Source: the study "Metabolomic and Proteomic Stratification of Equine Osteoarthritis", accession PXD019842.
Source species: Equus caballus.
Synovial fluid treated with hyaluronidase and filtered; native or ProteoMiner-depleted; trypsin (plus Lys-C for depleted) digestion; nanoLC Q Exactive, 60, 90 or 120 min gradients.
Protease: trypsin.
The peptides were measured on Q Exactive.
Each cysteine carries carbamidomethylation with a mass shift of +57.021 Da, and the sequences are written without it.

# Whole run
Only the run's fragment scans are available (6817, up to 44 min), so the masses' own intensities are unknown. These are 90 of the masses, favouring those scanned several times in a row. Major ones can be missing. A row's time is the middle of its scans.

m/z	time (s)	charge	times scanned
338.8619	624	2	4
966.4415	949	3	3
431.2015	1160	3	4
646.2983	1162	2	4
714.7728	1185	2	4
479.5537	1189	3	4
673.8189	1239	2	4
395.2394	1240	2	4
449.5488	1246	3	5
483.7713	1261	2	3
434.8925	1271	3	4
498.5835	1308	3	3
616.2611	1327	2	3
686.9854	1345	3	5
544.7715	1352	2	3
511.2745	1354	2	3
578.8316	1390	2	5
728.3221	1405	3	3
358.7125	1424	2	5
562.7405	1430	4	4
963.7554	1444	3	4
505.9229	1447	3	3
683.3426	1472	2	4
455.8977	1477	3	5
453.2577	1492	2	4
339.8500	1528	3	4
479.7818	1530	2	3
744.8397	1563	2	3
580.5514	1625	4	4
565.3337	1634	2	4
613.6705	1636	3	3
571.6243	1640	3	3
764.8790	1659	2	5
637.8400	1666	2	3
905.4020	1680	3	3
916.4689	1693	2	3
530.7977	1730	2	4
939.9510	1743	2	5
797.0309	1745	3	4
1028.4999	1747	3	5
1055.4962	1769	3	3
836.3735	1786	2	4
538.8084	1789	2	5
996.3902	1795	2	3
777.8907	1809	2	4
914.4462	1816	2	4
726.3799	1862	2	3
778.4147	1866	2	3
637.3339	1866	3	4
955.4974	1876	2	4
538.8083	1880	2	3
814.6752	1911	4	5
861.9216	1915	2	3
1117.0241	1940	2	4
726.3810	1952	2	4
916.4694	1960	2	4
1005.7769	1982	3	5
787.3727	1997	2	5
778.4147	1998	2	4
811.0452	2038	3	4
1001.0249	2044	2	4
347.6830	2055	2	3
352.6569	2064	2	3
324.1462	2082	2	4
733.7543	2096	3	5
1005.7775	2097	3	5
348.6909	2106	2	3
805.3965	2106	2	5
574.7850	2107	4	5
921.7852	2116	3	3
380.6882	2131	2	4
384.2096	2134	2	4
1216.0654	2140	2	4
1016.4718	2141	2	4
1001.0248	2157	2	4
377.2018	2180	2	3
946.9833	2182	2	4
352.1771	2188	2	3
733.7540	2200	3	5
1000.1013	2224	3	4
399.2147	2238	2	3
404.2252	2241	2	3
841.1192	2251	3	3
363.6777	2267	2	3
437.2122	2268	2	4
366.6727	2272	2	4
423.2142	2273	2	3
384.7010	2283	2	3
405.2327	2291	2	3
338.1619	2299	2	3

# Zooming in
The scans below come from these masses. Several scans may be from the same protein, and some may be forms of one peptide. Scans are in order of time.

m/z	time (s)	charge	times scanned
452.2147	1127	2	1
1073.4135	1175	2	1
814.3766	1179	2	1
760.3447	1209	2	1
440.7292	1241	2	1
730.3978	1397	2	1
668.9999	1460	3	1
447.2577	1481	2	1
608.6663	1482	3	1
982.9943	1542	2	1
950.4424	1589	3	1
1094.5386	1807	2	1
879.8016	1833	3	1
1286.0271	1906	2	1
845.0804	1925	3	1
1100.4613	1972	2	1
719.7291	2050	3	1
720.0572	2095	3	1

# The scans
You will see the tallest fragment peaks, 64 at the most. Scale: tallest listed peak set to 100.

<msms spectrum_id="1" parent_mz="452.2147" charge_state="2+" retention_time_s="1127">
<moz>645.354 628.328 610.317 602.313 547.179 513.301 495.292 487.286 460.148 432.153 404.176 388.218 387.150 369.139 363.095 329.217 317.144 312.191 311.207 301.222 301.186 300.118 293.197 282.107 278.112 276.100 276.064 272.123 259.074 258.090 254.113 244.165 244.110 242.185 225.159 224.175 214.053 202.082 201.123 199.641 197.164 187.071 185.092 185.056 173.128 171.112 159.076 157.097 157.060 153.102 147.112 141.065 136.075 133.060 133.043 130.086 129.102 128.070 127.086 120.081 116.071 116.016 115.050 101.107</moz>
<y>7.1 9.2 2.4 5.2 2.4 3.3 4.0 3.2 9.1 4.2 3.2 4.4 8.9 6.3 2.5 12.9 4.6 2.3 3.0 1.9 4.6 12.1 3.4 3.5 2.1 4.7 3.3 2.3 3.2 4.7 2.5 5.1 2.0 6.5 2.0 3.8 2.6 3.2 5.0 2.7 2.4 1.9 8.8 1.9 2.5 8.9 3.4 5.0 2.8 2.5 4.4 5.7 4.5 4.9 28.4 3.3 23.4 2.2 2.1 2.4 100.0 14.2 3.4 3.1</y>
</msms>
Putative peptide: KLSPSDCP 99%
Explained peaks:
a1 101.107
y1 116.071
C(cam) immonium 133.043
b2-18 224.175
b2-17 225.159
b2 242.185
int SPS-18 254.113
y2-18 258.090
int SPS 272.123
y2 276.100
int PSD-18 282.107
int PSD 300.118
a3 301.222
b3-18 311.207
b3-17 312.191
b3 329.217
int SDC 363.095
int SPSD 387.150
y4-18 460.148
b5-18 495.292
b5 513.301
b6-18 610.317
b6 628.328

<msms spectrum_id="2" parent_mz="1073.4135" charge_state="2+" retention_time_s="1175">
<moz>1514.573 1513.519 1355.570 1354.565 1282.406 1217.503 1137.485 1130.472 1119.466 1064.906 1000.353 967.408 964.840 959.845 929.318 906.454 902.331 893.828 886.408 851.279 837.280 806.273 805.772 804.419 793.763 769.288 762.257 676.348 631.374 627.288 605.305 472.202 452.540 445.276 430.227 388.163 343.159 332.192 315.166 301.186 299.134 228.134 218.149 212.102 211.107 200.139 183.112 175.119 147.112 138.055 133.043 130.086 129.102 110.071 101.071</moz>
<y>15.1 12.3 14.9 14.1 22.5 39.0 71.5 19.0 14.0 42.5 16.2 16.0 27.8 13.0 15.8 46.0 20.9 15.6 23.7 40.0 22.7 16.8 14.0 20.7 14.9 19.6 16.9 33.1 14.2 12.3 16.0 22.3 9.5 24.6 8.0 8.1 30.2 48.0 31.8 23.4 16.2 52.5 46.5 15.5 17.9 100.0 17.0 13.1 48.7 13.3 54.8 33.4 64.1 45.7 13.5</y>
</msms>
Putative peptide: NLDECCHSEDSTACLNAK, carrying a sodium ion in place of a proton (+21.982 Da) at an undetermined site 90%
Explained peaks:
H immonium 110.071
y1-18 129.102
y1-17 130.086
C(cam) immonium 133.043
y1 147.112
a2 200.139
b2-17 211.107
y2 218.149
b2 228.134
a3 315.166
y3 332.192
b3 343.159
int CLN 388.163
y4 445.276
b4 472.202
y5 605.305
y6 676.348
b13-18^2+ 762.257
b14^2+ 851.279
y15-17^2+ 893.828
y15^2+ 902.331
b7 929.318
y16^2+ 959.845
b16^2+ 964.840
b17^2+ 1000.353
precursor-17^2+ 1064.906
y10 1130.472
y11 1217.503
b10 1282.406
y12 1354.565
y12 13C 1355.570

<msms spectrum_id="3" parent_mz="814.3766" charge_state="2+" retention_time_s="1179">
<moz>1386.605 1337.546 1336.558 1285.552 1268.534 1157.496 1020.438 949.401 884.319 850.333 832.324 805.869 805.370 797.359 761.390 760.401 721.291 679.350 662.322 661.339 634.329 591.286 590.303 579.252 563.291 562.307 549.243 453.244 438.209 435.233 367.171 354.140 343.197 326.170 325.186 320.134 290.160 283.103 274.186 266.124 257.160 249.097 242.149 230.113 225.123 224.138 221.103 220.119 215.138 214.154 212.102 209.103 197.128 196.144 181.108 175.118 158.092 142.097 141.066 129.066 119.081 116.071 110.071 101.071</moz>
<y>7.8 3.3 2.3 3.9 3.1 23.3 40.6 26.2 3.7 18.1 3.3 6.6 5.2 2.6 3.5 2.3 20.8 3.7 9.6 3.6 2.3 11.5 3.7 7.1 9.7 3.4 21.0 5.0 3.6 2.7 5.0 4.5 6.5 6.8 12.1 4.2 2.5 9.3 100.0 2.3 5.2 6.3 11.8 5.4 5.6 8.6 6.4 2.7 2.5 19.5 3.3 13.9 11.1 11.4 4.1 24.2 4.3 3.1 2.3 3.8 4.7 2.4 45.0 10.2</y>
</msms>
Putative peptide: QLTQHAVEGDCDVR 99%
Explained peaks:
a1 101.071
H immonium 110.071
y1-17 158.092
y1 175.118
int HA-28 181.108
int LT-18 197.128
int HA 209.103
int TQ-18 212.102
a2 214.154
int LT 215.138
b2-18 224.138
b2-17 225.123
int TQ 230.113
b2 242.149
y2-17 257.160
int QH 266.124
y2 274.186
b3-18 325.186
b3-17 326.170
b3 343.197
int TQH 367.171
int TQHA 438.209
b4-18 453.244
y4 549.243
y10^2+ 579.252
b5-18 590.303
b5-17 591.286
b6-18 661.339
b6-17 662.322
b6 679.350
y6 721.291
b7-18 760.401
b7-17 761.390
precursor-18^2+ 805.370
precursor-17^2+ 805.869
y7-18 832.324
y7 850.333
y8 949.401
y9 1020.438
y10 1157.496
y11-17 1268.534
y11 1285.552
b12-18 1336.558
b12-17 1337.546
y12 1386.605

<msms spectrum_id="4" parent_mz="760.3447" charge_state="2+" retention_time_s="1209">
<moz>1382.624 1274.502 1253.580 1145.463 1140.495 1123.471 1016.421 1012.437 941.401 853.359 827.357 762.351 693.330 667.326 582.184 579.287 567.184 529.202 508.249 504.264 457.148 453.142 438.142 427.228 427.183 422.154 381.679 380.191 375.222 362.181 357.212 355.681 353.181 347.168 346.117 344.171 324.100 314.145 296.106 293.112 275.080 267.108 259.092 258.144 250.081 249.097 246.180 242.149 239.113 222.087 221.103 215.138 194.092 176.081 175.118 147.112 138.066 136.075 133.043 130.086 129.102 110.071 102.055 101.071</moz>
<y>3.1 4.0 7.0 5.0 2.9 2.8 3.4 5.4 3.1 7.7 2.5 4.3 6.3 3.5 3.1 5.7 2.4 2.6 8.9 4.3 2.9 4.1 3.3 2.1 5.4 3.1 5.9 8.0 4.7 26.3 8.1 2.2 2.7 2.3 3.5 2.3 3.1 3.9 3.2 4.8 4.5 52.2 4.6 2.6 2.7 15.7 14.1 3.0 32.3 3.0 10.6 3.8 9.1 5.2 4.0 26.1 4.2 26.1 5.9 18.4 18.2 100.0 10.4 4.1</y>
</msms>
Putative peptide: HELQANCYEEVK 99%
Explained peaks:
Q immonium 101.071
E immonium 102.055
H immonium 110.071
y1-18 129.102
y1-17 130.086
C(cam) immonium 133.043
Y immonium 136.075
y1 147.112
a2 239.113
int LQ 242.149
y2 246.180
b2-18 249.097
int EE 259.092
b2 267.108
int NC 275.080
int YE 293.112
int CY-28 296.106
int QAN 314.145
int CY 324.100
int ANC 346.117
b6^2+ 347.168
y3-18 357.212
b3-18 362.181
y3 375.222
b3 380.191
int YEE 422.154
b7^2+ 427.183
int LQAN 427.228
int NCY 438.142
int CYE 453.142
y4 504.264
b4 508.249
int NCYE 567.184
b5 579.287
int CYEE 582.184
y5 667.326
b6 693.330
y6 827.357
b7 853.359
y7 941.401
y8 1012.437
b8 1016.421
y9-17 1123.471
y9 1140.495
b9 1145.463
y10 1253.580
b10 1274.502
y11 1382.624

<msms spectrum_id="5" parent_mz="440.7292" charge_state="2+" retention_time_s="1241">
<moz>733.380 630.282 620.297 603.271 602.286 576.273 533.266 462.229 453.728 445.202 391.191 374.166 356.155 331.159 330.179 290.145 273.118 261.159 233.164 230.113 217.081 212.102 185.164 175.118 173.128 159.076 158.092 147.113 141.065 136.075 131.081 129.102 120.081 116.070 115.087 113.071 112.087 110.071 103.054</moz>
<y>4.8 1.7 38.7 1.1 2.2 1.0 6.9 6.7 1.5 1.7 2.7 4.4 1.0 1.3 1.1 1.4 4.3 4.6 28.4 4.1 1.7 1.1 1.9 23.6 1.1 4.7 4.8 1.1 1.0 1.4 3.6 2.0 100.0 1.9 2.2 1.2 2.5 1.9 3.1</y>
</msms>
Putative peptide: FLSAATDR 99%
Explained peaks:
R-17 immonium 112.087
F immonium 120.081
int SA-28 131.081
int SA-18 141.065
y1-17 158.092
int SA 159.076
y1 175.118
int SAA-18 212.102
int TD 217.081
int SAA 230.113
a2 233.164
b2 261.159
y2-17 273.118
y2 290.145
b3-18 330.179
int SAAT 331.159
y3-17 374.166
y3 391.191
y4-17 445.202
y4 462.229
y5 533.266
y6-18 602.286
y6-17 603.271
y6 620.297
y7 733.380

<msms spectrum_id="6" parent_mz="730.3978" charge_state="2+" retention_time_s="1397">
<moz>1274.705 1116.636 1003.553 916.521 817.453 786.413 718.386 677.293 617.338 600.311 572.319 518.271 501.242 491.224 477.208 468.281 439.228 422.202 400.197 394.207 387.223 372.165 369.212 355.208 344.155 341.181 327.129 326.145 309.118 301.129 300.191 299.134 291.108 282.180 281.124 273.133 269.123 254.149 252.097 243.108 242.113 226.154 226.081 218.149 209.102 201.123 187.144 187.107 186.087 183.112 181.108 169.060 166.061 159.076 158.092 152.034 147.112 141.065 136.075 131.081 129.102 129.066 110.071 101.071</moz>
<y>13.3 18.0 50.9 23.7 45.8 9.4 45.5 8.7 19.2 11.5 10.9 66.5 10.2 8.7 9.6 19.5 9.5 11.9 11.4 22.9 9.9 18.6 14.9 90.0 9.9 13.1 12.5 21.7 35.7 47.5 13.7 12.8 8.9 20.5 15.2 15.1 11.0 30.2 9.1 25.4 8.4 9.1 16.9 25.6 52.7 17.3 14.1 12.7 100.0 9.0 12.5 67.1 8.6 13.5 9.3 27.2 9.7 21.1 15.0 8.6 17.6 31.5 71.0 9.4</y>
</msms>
Putative peptide: GQGTLSVVTVYHAK 99%
Explained peaks:
Q immonium 101.071
H immonium 110.071
y1-18 129.102
int GT-28 131.081
Y immonium 136.075
int GT-18 141.065
y1 147.112
a2 158.092
int GT 159.076
b2-17 169.060
int HA-28 181.108
b2 186.087
int SV 187.107
y2-17 201.123
int HA 209.102
y2 218.149
b3-17 226.081
b3 243.108
int YH-28 273.133
int LSV-18 282.180
int LSV 300.191
int YH 301.129
b4-18 326.145
b4-17 327.129
b4 344.155
y3 355.208
int YHA 372.165
int SVVT 387.223
int VYH 400.197
b5-18 439.228
y4-17 501.242
y4 518.271
y5-17 600.311
y5 617.338
y6 718.386
y7 817.453
y8 916.521
y9 1003.553
y10 1116.636
y12 1274.705

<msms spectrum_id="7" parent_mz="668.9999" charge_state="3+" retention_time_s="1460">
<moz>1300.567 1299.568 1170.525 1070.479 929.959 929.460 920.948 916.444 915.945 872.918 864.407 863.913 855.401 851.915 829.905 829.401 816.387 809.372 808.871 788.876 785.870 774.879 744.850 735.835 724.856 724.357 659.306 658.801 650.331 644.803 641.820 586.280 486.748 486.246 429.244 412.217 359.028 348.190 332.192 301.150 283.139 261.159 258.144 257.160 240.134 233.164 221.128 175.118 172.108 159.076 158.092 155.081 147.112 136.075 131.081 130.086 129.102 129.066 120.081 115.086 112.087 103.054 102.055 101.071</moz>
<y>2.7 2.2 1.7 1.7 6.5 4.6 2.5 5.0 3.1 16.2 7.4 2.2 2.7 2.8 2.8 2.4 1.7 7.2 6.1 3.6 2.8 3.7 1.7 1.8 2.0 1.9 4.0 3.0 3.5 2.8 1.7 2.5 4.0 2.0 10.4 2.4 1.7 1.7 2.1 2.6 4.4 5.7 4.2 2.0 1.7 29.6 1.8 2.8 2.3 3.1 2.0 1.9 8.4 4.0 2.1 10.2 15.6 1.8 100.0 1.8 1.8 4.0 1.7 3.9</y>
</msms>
Putative peptide: FLSAATDRNRWEEPGQK 99%
Explained peaks:
Q immonium 101.071
E immonium 102.055
R-17 immonium 112.087
F immonium 120.081
y1-18 129.102
y1-17 130.086
int SA-28 131.081
y1 147.112
int PG 155.081
int SA 159.076
a2 233.164
y2-18 257.160
y2-17 258.144
b2 261.159
int PGQ 283.139
y3 332.192
b3 348.190
y4-17 412.217
y4 429.244
y10-17^2+ 641.820
y10^2+ 650.331
b12^2+ 724.357
b12^2+ 13C 724.856
b13^2+ 788.876
y14^2+ 829.401
y14^2+ 13C 829.905
y7-18 855.401
y15-18^2+ 863.913
y15-17^2+ 864.407
y15^2+ 872.918
y16^2+ 929.460
y16^2+ 13C 929.959

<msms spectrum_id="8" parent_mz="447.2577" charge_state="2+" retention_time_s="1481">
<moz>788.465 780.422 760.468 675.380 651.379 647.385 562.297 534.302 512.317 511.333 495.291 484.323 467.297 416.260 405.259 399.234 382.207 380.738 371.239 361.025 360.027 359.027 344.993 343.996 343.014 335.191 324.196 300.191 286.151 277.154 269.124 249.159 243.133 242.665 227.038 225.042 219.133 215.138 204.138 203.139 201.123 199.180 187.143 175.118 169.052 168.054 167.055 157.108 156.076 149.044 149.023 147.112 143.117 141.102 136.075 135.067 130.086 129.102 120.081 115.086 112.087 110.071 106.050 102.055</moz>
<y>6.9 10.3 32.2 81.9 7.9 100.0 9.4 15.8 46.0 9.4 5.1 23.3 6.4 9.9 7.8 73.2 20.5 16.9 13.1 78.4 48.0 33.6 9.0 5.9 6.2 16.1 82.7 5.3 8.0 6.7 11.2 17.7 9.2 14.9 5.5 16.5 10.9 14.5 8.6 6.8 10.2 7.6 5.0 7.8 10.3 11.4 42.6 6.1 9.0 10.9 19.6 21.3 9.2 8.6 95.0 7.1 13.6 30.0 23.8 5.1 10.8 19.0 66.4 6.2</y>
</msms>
Putative peptide: LERLYLS 99%
Explained peaks:
E immonium 102.055
y1 106.050
R-17 immonium 112.087
Y immonium 136.075
y2-18 201.123
a2 215.138
y2 219.133
b2 243.133
a3 371.239
b3-17 382.207
b3 399.234
a4 484.323
b4 512.317
int ERLY 562.297
a5 647.385
y5 651.379
b5 675.380
a6 760.468
y6 780.422
b6 788.465

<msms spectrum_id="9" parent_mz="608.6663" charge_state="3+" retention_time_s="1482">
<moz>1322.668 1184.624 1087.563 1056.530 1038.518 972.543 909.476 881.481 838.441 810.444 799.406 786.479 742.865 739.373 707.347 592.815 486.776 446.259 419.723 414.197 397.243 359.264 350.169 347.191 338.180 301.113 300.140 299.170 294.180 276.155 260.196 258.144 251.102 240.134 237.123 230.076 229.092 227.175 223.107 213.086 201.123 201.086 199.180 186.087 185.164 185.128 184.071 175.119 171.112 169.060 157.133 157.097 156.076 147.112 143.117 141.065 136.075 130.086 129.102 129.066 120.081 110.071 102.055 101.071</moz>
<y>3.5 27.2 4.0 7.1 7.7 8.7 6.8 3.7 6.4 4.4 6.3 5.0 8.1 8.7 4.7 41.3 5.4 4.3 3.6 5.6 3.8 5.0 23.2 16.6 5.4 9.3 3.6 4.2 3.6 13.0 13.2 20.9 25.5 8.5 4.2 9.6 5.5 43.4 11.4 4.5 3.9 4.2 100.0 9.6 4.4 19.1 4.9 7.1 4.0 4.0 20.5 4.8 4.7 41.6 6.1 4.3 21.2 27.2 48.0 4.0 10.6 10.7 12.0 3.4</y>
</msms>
Putative peptide: IILANDPDADRLAVAEK 99%
Explained peaks:
E immonium 102.055
y1-18 129.102
y1-17 130.086
int AV-28 143.117
y1 147.112
int LA-28 157.133
int AV 171.112
int LA 185.128
int AN 186.087
a2 199.180
int AE 201.086
int DP 213.086
b2 227.175
int ND 230.076
y2-18 258.144
y2 276.155
int LAN 299.170
int AND 301.113
y3 347.191
int LAND 414.197
y4 446.259
y9^2+ 486.776
y11^2+ 592.815
y13^2+ 707.347
y14^2+ 742.865
y7 786.479
y15^2+ 799.406
y9 972.543
y10 1087.563
y11 1184.624

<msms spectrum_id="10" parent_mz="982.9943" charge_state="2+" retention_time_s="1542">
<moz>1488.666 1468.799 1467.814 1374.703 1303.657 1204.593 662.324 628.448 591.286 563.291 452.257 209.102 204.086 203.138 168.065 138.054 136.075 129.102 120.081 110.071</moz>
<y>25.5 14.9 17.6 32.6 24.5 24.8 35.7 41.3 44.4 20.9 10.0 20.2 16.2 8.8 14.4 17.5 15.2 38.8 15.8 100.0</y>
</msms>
Putative peptide: (-17.03)-QLTQHAVEGDCDVRLLK 90%
Explained peaks:
H immonium 110.071
y1-18 129.102
int HA 209.102
a5 563.291
b5 591.286
y5 628.448
b6 662.324
y10 1204.593
y11 1303.657
y12 1374.703

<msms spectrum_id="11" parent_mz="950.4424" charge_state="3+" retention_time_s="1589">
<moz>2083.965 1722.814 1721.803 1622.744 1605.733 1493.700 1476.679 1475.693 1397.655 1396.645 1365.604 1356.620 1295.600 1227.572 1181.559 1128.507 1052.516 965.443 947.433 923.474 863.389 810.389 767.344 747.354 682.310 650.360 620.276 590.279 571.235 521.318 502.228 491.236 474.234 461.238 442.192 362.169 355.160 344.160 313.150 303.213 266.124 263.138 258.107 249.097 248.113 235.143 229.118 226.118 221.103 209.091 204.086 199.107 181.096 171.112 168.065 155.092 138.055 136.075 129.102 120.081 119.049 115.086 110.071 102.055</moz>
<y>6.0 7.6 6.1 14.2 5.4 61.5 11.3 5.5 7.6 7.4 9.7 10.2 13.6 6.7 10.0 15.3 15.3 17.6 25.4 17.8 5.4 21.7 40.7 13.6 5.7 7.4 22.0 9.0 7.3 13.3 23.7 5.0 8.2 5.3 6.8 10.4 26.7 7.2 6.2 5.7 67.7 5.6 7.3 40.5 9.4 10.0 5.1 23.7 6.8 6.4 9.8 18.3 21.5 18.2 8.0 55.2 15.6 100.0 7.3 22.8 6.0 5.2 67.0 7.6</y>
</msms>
Putative peptide: HQPQEFPTYVEPTNEEICEAFRK 99%
Explained peaks:
E immonium 102.055
H immonium 110.071
F immonium 120.081
y1-18 129.102
Y immonium 136.075
int PT-28 171.112
int PT-18 181.096
int PT 199.107
int QP 226.118
int VE 229.118
int YV-28 235.143
b2-18 248.113
b2-17 249.097
int QE 258.107
int YV 263.138
b2 266.124
y2 303.213
int PTN 313.150
int PTY-18 344.160
int PQE 355.160
int PTY 362.169
int EPTN 442.192
int PTYV 461.238
b4 491.236
int PQEF 502.228
y4 521.318
int PTNEE 571.235
int PTYVE 590.279
b5 620.276
y5 650.360
y12^2+ 747.354
b6 767.344
y6 810.389
y7 923.474
b8-18 947.433
b8 965.443
y8 1052.516
b9 1128.507
y9 1181.559
b10 1227.572
y10 1295.600
b11 1356.620
y11 1396.645
y11 13C 1397.655
y12-18 1475.693
y12-17 1476.679
y12 1493.700
y13 1622.744
y14 1721.803
y14 13C 1722.814

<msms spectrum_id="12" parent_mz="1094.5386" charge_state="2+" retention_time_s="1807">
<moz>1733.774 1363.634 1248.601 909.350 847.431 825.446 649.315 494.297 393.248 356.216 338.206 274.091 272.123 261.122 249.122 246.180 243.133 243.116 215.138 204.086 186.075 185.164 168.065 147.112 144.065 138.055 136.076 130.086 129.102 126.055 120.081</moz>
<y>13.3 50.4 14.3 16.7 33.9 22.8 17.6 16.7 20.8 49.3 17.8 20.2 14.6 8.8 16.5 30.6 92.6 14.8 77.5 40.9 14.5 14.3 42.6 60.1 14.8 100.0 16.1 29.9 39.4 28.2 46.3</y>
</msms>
Putative peptide: EILVGDVGQTVDDPYATFVK plus a sodium ion in place of a proton (+21.982 Da), site not determined 90%
Explained peaks:
F immonium 120.081
y1-18 129.102
y1-17 130.086
Y immonium 136.076
y1 147.112
a2 215.138
b2 243.133
y2 246.180
int TF 249.122
int PY 261.122
b3-18 338.206
b3 356.216
y3 393.248
y4 494.297
b6 649.315
y7 825.446
b12 1248.601
b13 1363.634

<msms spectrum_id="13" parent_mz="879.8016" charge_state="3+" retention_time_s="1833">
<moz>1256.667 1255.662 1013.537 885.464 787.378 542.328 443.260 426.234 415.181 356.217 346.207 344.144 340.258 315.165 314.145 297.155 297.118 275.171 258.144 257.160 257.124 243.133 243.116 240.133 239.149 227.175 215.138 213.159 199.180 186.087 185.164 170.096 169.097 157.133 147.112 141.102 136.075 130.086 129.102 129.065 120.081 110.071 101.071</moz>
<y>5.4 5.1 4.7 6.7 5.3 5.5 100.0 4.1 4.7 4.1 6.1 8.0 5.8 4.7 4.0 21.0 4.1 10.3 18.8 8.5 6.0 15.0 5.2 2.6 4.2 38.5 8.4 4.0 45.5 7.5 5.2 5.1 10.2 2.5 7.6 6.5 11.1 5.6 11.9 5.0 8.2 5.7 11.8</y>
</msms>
Putative peptide: LLIEMEQRLEQGQAIDDLVPAQK 90%
Explained peaks:
Q immonium 101.071
y1-18 129.102
y1-17 130.086
int PA-28 141.102
y1 147.112
int PA 169.097
int LV-28 185.164
int QG 186.087
a2 199.180
int LV 213.159
int IE-28 215.138
b2 227.175
int IE 243.133
int GQA 257.124
y2-18 257.160
y2-17 258.144
y2 275.171
int PAQ 297.155
int QGQ 314.145
b3 340.258
int IDD 344.144
y3 346.207
int LIE 356.217
int AIDD 415.181
y4-17 426.234
y4 443.260
y5 542.328
y8 885.464
b8 1013.537
b10 1255.662
b10 13C 1256.667

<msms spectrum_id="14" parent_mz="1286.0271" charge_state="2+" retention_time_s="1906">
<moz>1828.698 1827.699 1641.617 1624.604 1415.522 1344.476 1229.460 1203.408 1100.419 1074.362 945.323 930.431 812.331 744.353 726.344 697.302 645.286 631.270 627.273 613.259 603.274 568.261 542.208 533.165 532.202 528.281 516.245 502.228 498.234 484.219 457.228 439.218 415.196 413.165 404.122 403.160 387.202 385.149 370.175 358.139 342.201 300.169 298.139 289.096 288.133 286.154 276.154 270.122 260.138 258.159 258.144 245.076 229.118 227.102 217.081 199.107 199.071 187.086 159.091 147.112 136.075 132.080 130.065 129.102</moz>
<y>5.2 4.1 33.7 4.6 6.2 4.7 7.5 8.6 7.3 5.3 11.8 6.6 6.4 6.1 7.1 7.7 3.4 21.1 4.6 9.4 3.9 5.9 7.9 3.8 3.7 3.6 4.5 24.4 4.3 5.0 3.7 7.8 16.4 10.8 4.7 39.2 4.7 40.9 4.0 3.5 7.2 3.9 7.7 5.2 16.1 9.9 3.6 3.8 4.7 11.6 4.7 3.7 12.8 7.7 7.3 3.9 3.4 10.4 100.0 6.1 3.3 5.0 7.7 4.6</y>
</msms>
Putative peptide: DTWVELWPEADECQDEEYEK 99%
Explained peaks:
y1-18 129.102
Y immonium 136.075
y1 147.112
W immonium 159.091
b2-18 199.071
int PE-28 199.107
b2 217.081
int PE 227.102
int VE 229.118
int DE 245.076
y2-18 258.144
int WV-28 258.159
int TW-28 260.138
int TW-18 270.122
y2 276.154
int WV 286.154
int TW 288.133
int CQ 289.096
int PEA 298.139
int LW 300.169
int VEL 342.201
b3-18 385.149
int TWV 387.202
b3 403.160
int CQD 404.122
int PEAD 413.165
int WVE 415.196
y3 439.218
b4-18 484.219
b4 502.228
int TWVE 516.245
int WVEL 528.281
int DECQ 533.165
int PEADE 542.208
y4 568.261
a5 603.274
b5-18 613.259
b5 631.270
y5 697.302
b6-18 726.344
b6 744.353
y6 812.331
b7 930.431
y8 1100.419
y9 1229.460
y10 1344.476
y11 1415.522
y13-17 1624.604
y13 1641.617
y14 1827.699
y14 13C 1828.698

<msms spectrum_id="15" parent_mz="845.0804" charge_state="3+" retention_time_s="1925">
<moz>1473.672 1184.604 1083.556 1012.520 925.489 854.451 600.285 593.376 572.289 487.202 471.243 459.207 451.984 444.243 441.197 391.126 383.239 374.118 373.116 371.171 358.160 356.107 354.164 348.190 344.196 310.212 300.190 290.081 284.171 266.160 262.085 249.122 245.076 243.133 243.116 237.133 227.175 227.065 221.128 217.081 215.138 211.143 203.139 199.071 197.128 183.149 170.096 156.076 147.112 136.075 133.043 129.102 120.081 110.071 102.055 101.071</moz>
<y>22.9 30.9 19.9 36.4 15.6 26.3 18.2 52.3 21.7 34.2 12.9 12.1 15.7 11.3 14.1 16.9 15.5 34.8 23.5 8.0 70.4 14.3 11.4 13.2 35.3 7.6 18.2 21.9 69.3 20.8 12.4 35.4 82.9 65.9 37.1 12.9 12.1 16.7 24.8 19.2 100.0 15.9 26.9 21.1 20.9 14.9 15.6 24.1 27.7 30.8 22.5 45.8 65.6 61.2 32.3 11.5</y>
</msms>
Putative peptide: IEDELITFVCETASATCPLVHK 99%
Explained peaks:
E immonium 102.055
H immonium 110.071
F immonium 120.081
y1-18 129.102
C(cam) immonium 133.043
y1 147.112
int PL-28 183.149
int PL 211.143
a2 215.138
int ED-28 217.081
int TF-28 221.128
int ED-18 227.065
int LI 227.175
int VH 237.133
b2 243.133
int ED 245.076
int TF 249.122
int TC 262.085
y2-18 266.160
y2 284.171
int CE 290.081
int PLV 310.212
int TFV 348.190
int EDE-18 356.107
b3 358.160
int CPL 371.171
int CET-18 373.116
int EDE 374.118
y3 383.239
int CET 391.126
a4 459.207
int DELI 471.243
b4 487.202
a5 572.289
y5 593.376
b5 600.285
y7 854.451
y8 925.489
y9 1012.520
y10 1083.556
y11 1184.604
y13 1473.672

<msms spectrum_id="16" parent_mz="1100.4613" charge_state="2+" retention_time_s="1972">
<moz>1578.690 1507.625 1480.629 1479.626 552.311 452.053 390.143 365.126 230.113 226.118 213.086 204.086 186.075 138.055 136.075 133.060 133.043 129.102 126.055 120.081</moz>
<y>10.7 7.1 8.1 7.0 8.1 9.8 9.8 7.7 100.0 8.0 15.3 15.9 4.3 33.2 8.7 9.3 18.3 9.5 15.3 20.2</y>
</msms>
Putative peptide: (-17.03)-QCRDLGSFSENMVVFGCPN 60%
Explained peaks:
F immonium 120.081
C(cam) immonium 133.043
y1 133.060
y2-17 213.086
y2 230.113
int FGC 365.126
y3 390.143
b13 1507.625

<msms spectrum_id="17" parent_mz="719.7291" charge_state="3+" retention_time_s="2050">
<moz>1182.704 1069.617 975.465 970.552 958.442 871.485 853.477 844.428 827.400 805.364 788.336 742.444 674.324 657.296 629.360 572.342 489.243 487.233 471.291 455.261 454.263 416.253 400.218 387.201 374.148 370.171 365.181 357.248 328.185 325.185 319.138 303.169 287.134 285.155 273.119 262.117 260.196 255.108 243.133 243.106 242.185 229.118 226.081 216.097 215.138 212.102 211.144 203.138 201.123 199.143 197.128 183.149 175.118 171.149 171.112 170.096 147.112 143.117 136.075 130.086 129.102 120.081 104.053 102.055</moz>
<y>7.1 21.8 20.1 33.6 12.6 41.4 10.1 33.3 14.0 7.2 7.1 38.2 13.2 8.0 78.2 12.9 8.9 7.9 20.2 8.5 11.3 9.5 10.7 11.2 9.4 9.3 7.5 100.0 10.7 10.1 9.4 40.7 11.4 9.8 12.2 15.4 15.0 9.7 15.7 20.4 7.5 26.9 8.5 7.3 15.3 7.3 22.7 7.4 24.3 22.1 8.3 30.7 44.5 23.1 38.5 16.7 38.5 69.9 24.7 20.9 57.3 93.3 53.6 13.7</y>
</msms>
Putative peptide: AVFNGLNQMIVVELGTNPLK 99%
Explained peaks:
E immonium 102.055
M immonium 104.053
F immonium 120.081
y1-18 129.102
y1-17 130.086
a2 143.117
y1 147.112
b2 171.112
int VV-28 171.149
int PL-28 183.149
int VV 199.143
int VE-28 201.123
int PL 211.144
int NP 212.102
int EL-28 215.138
int TN 216.097
int VE 229.118
y2-18 242.185
int NQ 243.106
int EL 243.133
int GTN-18 255.108
y2 260.196
int FN 262.117
int GTN 273.119
int NGL 285.155
int FNG 319.138
int NPL 325.185
int VVE 328.185
y3 357.248
int GTNP 370.171
int NQM 374.148
y4-17 454.263
y4 471.291
int LNQM 487.233
b5 489.243
y5 572.342
y6 629.360
y7 742.444
b8-17 827.400
b8 844.428
y8-18 853.477
y8 871.485
b9-17 958.442
y9 970.552
b9 975.465
y10 1069.617
y11 1182.704

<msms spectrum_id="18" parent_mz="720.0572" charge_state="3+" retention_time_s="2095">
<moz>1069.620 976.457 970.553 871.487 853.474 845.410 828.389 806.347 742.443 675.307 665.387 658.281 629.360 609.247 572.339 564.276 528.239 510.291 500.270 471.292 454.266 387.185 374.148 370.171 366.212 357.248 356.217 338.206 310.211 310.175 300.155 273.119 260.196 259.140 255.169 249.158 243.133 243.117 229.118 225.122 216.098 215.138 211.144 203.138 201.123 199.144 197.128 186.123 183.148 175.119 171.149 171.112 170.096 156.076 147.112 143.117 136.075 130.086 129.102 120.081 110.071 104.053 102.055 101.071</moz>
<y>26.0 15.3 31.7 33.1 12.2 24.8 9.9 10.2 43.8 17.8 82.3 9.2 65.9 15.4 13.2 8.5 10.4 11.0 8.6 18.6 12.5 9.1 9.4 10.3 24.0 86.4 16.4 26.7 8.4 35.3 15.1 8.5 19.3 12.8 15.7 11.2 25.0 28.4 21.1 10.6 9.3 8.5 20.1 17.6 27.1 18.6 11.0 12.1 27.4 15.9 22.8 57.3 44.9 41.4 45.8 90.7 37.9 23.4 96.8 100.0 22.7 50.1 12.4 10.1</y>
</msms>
Relative to scan 17, this peptide measures about 0.98 Da heavier. The peaks in common include scan 17's y3, y4, y5, y6, y7, y8, y9 and y10. Shifted by that mass: scan 17's b8 to 845.410, b9 to 976.457.
Putative peptide: AVFN(+0.98)GLNQMIVVELGTNPLK 85%; AVFNGLN(+0.98)QMIVVELGTNPLK 10%
Explained peaks, assuming the first:
Q immonium 101.071
E immonium 102.055
M immonium 104.053
F immonium 120.081
y1-18 129.102
y1-17 130.086
a2 143.117
y1 147.112
b2 171.112
int VV-28 171.149
int PL-28 183.148
int VV 199.144
int VE-28 201.123
int PL 211.144
int EL-28 215.138
int TN 216.098
int EL-18 225.122
int VE 229.118
int EL 243.133
y2 260.196
int GTN 273.119
int ELG 300.155
y3 357.248
int GTNP 370.171
int NQM 374.148
y4-17 454.266
y4 471.292
y5 572.339
y6 629.360
y7 742.443
b8-17 828.389
b8 845.410
y8-18 853.474
y8 871.487
y9 970.553
b9 976.457
y10 1069.620

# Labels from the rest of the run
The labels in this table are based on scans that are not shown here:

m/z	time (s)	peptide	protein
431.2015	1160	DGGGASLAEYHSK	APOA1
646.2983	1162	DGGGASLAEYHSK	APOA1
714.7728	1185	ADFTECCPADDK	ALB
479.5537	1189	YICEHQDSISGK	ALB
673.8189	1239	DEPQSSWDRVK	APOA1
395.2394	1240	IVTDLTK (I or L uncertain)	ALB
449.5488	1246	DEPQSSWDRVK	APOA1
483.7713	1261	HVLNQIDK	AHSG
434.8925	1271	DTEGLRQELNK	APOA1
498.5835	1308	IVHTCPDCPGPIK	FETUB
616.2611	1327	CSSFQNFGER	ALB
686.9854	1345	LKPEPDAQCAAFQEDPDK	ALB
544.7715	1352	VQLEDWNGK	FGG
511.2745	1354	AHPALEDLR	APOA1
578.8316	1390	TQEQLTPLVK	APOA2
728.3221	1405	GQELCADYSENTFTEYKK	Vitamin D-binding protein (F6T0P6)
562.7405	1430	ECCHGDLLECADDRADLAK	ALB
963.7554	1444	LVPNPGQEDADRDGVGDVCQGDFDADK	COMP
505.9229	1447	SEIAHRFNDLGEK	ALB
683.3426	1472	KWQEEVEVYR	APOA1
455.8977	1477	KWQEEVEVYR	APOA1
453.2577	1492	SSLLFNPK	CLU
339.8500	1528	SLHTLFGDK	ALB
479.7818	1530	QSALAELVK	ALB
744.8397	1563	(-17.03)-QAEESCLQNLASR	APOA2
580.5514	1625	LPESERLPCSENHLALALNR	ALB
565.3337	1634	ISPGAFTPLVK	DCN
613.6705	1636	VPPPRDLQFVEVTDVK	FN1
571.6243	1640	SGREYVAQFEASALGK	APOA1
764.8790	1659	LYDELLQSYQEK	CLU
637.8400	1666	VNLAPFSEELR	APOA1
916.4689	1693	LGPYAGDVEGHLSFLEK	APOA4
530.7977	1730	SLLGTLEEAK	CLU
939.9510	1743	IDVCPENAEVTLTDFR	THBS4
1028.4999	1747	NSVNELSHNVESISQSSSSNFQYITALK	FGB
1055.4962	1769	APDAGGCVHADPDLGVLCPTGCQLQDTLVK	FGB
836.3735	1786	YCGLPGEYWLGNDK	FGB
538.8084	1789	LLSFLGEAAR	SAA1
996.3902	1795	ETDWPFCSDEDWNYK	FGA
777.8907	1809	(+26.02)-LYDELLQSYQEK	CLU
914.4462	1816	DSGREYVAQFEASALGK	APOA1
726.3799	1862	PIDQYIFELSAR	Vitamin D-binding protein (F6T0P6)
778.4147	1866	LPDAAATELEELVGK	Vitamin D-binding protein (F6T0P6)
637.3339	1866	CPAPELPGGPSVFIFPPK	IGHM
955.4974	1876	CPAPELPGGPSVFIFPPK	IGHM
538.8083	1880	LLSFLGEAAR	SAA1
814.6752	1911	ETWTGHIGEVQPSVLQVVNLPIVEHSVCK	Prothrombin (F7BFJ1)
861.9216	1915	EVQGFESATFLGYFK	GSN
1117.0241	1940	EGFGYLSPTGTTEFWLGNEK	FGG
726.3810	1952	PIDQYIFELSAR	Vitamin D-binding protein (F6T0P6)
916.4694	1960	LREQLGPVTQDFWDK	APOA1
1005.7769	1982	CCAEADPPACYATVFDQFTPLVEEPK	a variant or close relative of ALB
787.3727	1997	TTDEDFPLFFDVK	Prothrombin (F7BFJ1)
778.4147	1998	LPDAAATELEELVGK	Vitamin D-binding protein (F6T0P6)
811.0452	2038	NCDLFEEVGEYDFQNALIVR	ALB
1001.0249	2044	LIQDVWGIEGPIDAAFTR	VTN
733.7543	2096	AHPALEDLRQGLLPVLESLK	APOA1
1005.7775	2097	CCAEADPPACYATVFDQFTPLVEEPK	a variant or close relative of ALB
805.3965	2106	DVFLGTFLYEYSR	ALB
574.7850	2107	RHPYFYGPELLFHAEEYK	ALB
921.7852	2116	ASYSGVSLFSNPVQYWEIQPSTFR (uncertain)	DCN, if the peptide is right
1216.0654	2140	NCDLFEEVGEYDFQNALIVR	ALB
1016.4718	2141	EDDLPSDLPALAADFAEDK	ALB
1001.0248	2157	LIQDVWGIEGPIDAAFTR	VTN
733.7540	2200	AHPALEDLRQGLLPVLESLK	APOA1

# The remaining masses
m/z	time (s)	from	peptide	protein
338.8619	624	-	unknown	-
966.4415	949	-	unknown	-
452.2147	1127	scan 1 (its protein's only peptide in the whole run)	KLSPSDCP	Ig-like domain-containing protein (A0A9L0RYU0) (rests on one peptide)
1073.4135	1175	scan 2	NLDECCHSEDSTACLNAK plus a sodium ion in place of a proton (+21.982 Da), site not determined	Vitamin D-binding protein (F6T0P6)
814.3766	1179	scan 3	QLTQHAVEGDCDVR	AHSG
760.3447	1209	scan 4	HELQANCYEEVK	CFL1
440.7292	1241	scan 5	FLSAATDR	Complement C3 (A0A9L0RG95)
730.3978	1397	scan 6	GQGTLSVVTVYHAK	Complement C3 (A0A9L0RG95)
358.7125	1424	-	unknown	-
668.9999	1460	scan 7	FLSAATDRNRWEEPGQK	Complement C3 (A0A9L0RG95)
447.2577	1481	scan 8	LERLYLS	DCN
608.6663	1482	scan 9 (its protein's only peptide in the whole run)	IILANDPDADRLAVAEK	PGM2 (rests on one peptide)
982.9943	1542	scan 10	(-17.03)-QLTQHAVEGDCDVRLLK	AHSG
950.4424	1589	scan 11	HQPQEFPTYVEPTNEEICEAFRK	Vitamin D-binding protein (F6T0P6)
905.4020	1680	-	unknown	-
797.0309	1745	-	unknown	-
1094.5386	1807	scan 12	EILVGDVGQTVDDPYATFVK with a sodium ion in place of a proton (+21.982 Da); the site is not settled	CFL1
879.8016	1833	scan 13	LLIEMEQRLEQGQAIDDLVPAQK	CKB
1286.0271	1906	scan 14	DTWVELWPEADECQDEEYEK	Complement C3 (A0A9L0RG95)
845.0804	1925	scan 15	IEDELITFVCETASATCPLVHK	COL14A1
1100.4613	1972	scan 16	(-17.03)-QCRDLGSFSENMVVFGCPN (uncertain)	a variant or close relative of Complement C3 (A0A9L0RG95), if the peptide is right
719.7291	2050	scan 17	AVFNGLNQMIVVELGTNPLK	DCN
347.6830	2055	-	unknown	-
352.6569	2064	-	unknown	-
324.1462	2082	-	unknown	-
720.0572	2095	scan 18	AVFN(+0.98)GLNQMIVVELGTNPLK (site uncertain)	DCN
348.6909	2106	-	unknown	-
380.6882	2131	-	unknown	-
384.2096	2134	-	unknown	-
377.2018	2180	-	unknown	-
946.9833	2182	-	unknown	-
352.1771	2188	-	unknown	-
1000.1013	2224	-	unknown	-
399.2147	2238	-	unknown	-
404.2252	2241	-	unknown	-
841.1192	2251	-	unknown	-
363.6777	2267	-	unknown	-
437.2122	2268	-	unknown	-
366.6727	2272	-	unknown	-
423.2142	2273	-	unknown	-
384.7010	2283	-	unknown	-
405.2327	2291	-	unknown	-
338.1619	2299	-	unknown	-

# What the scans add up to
- Scans 2 and 11: 2 peptides of Vitamin D-binding protein (GC, F6T0P6). These scans cover residues 142-164 and 385-402 of its 488 residues.
- Scans 3 and 10: 2 peptides of Alpha-2-HS-glycoprotein (AHSG, A0A5F5Q0V8). These scans cover residues 103-119 of its 363 residues.
- Scans 4 and 12: 2 peptides of Cofilin 1 (CFL1, F7DXG8). These scans cover residues 84-103 and 163-174 of its 196 residues.
- Scans 5, 6, 7 and 14: 4 peptides of Complement C3 (C3, A0A9L0RG95). These scans cover residues 1283-1299, 1411-1424 and 1698-1717 of its 1736 residues. Scan 16 may belong here too.
- Scans 8, 17 and 18: 2 peptides of Decorin (DCN, O46542). These scans cover residues 132-138 and 169-188 of its 360 residues.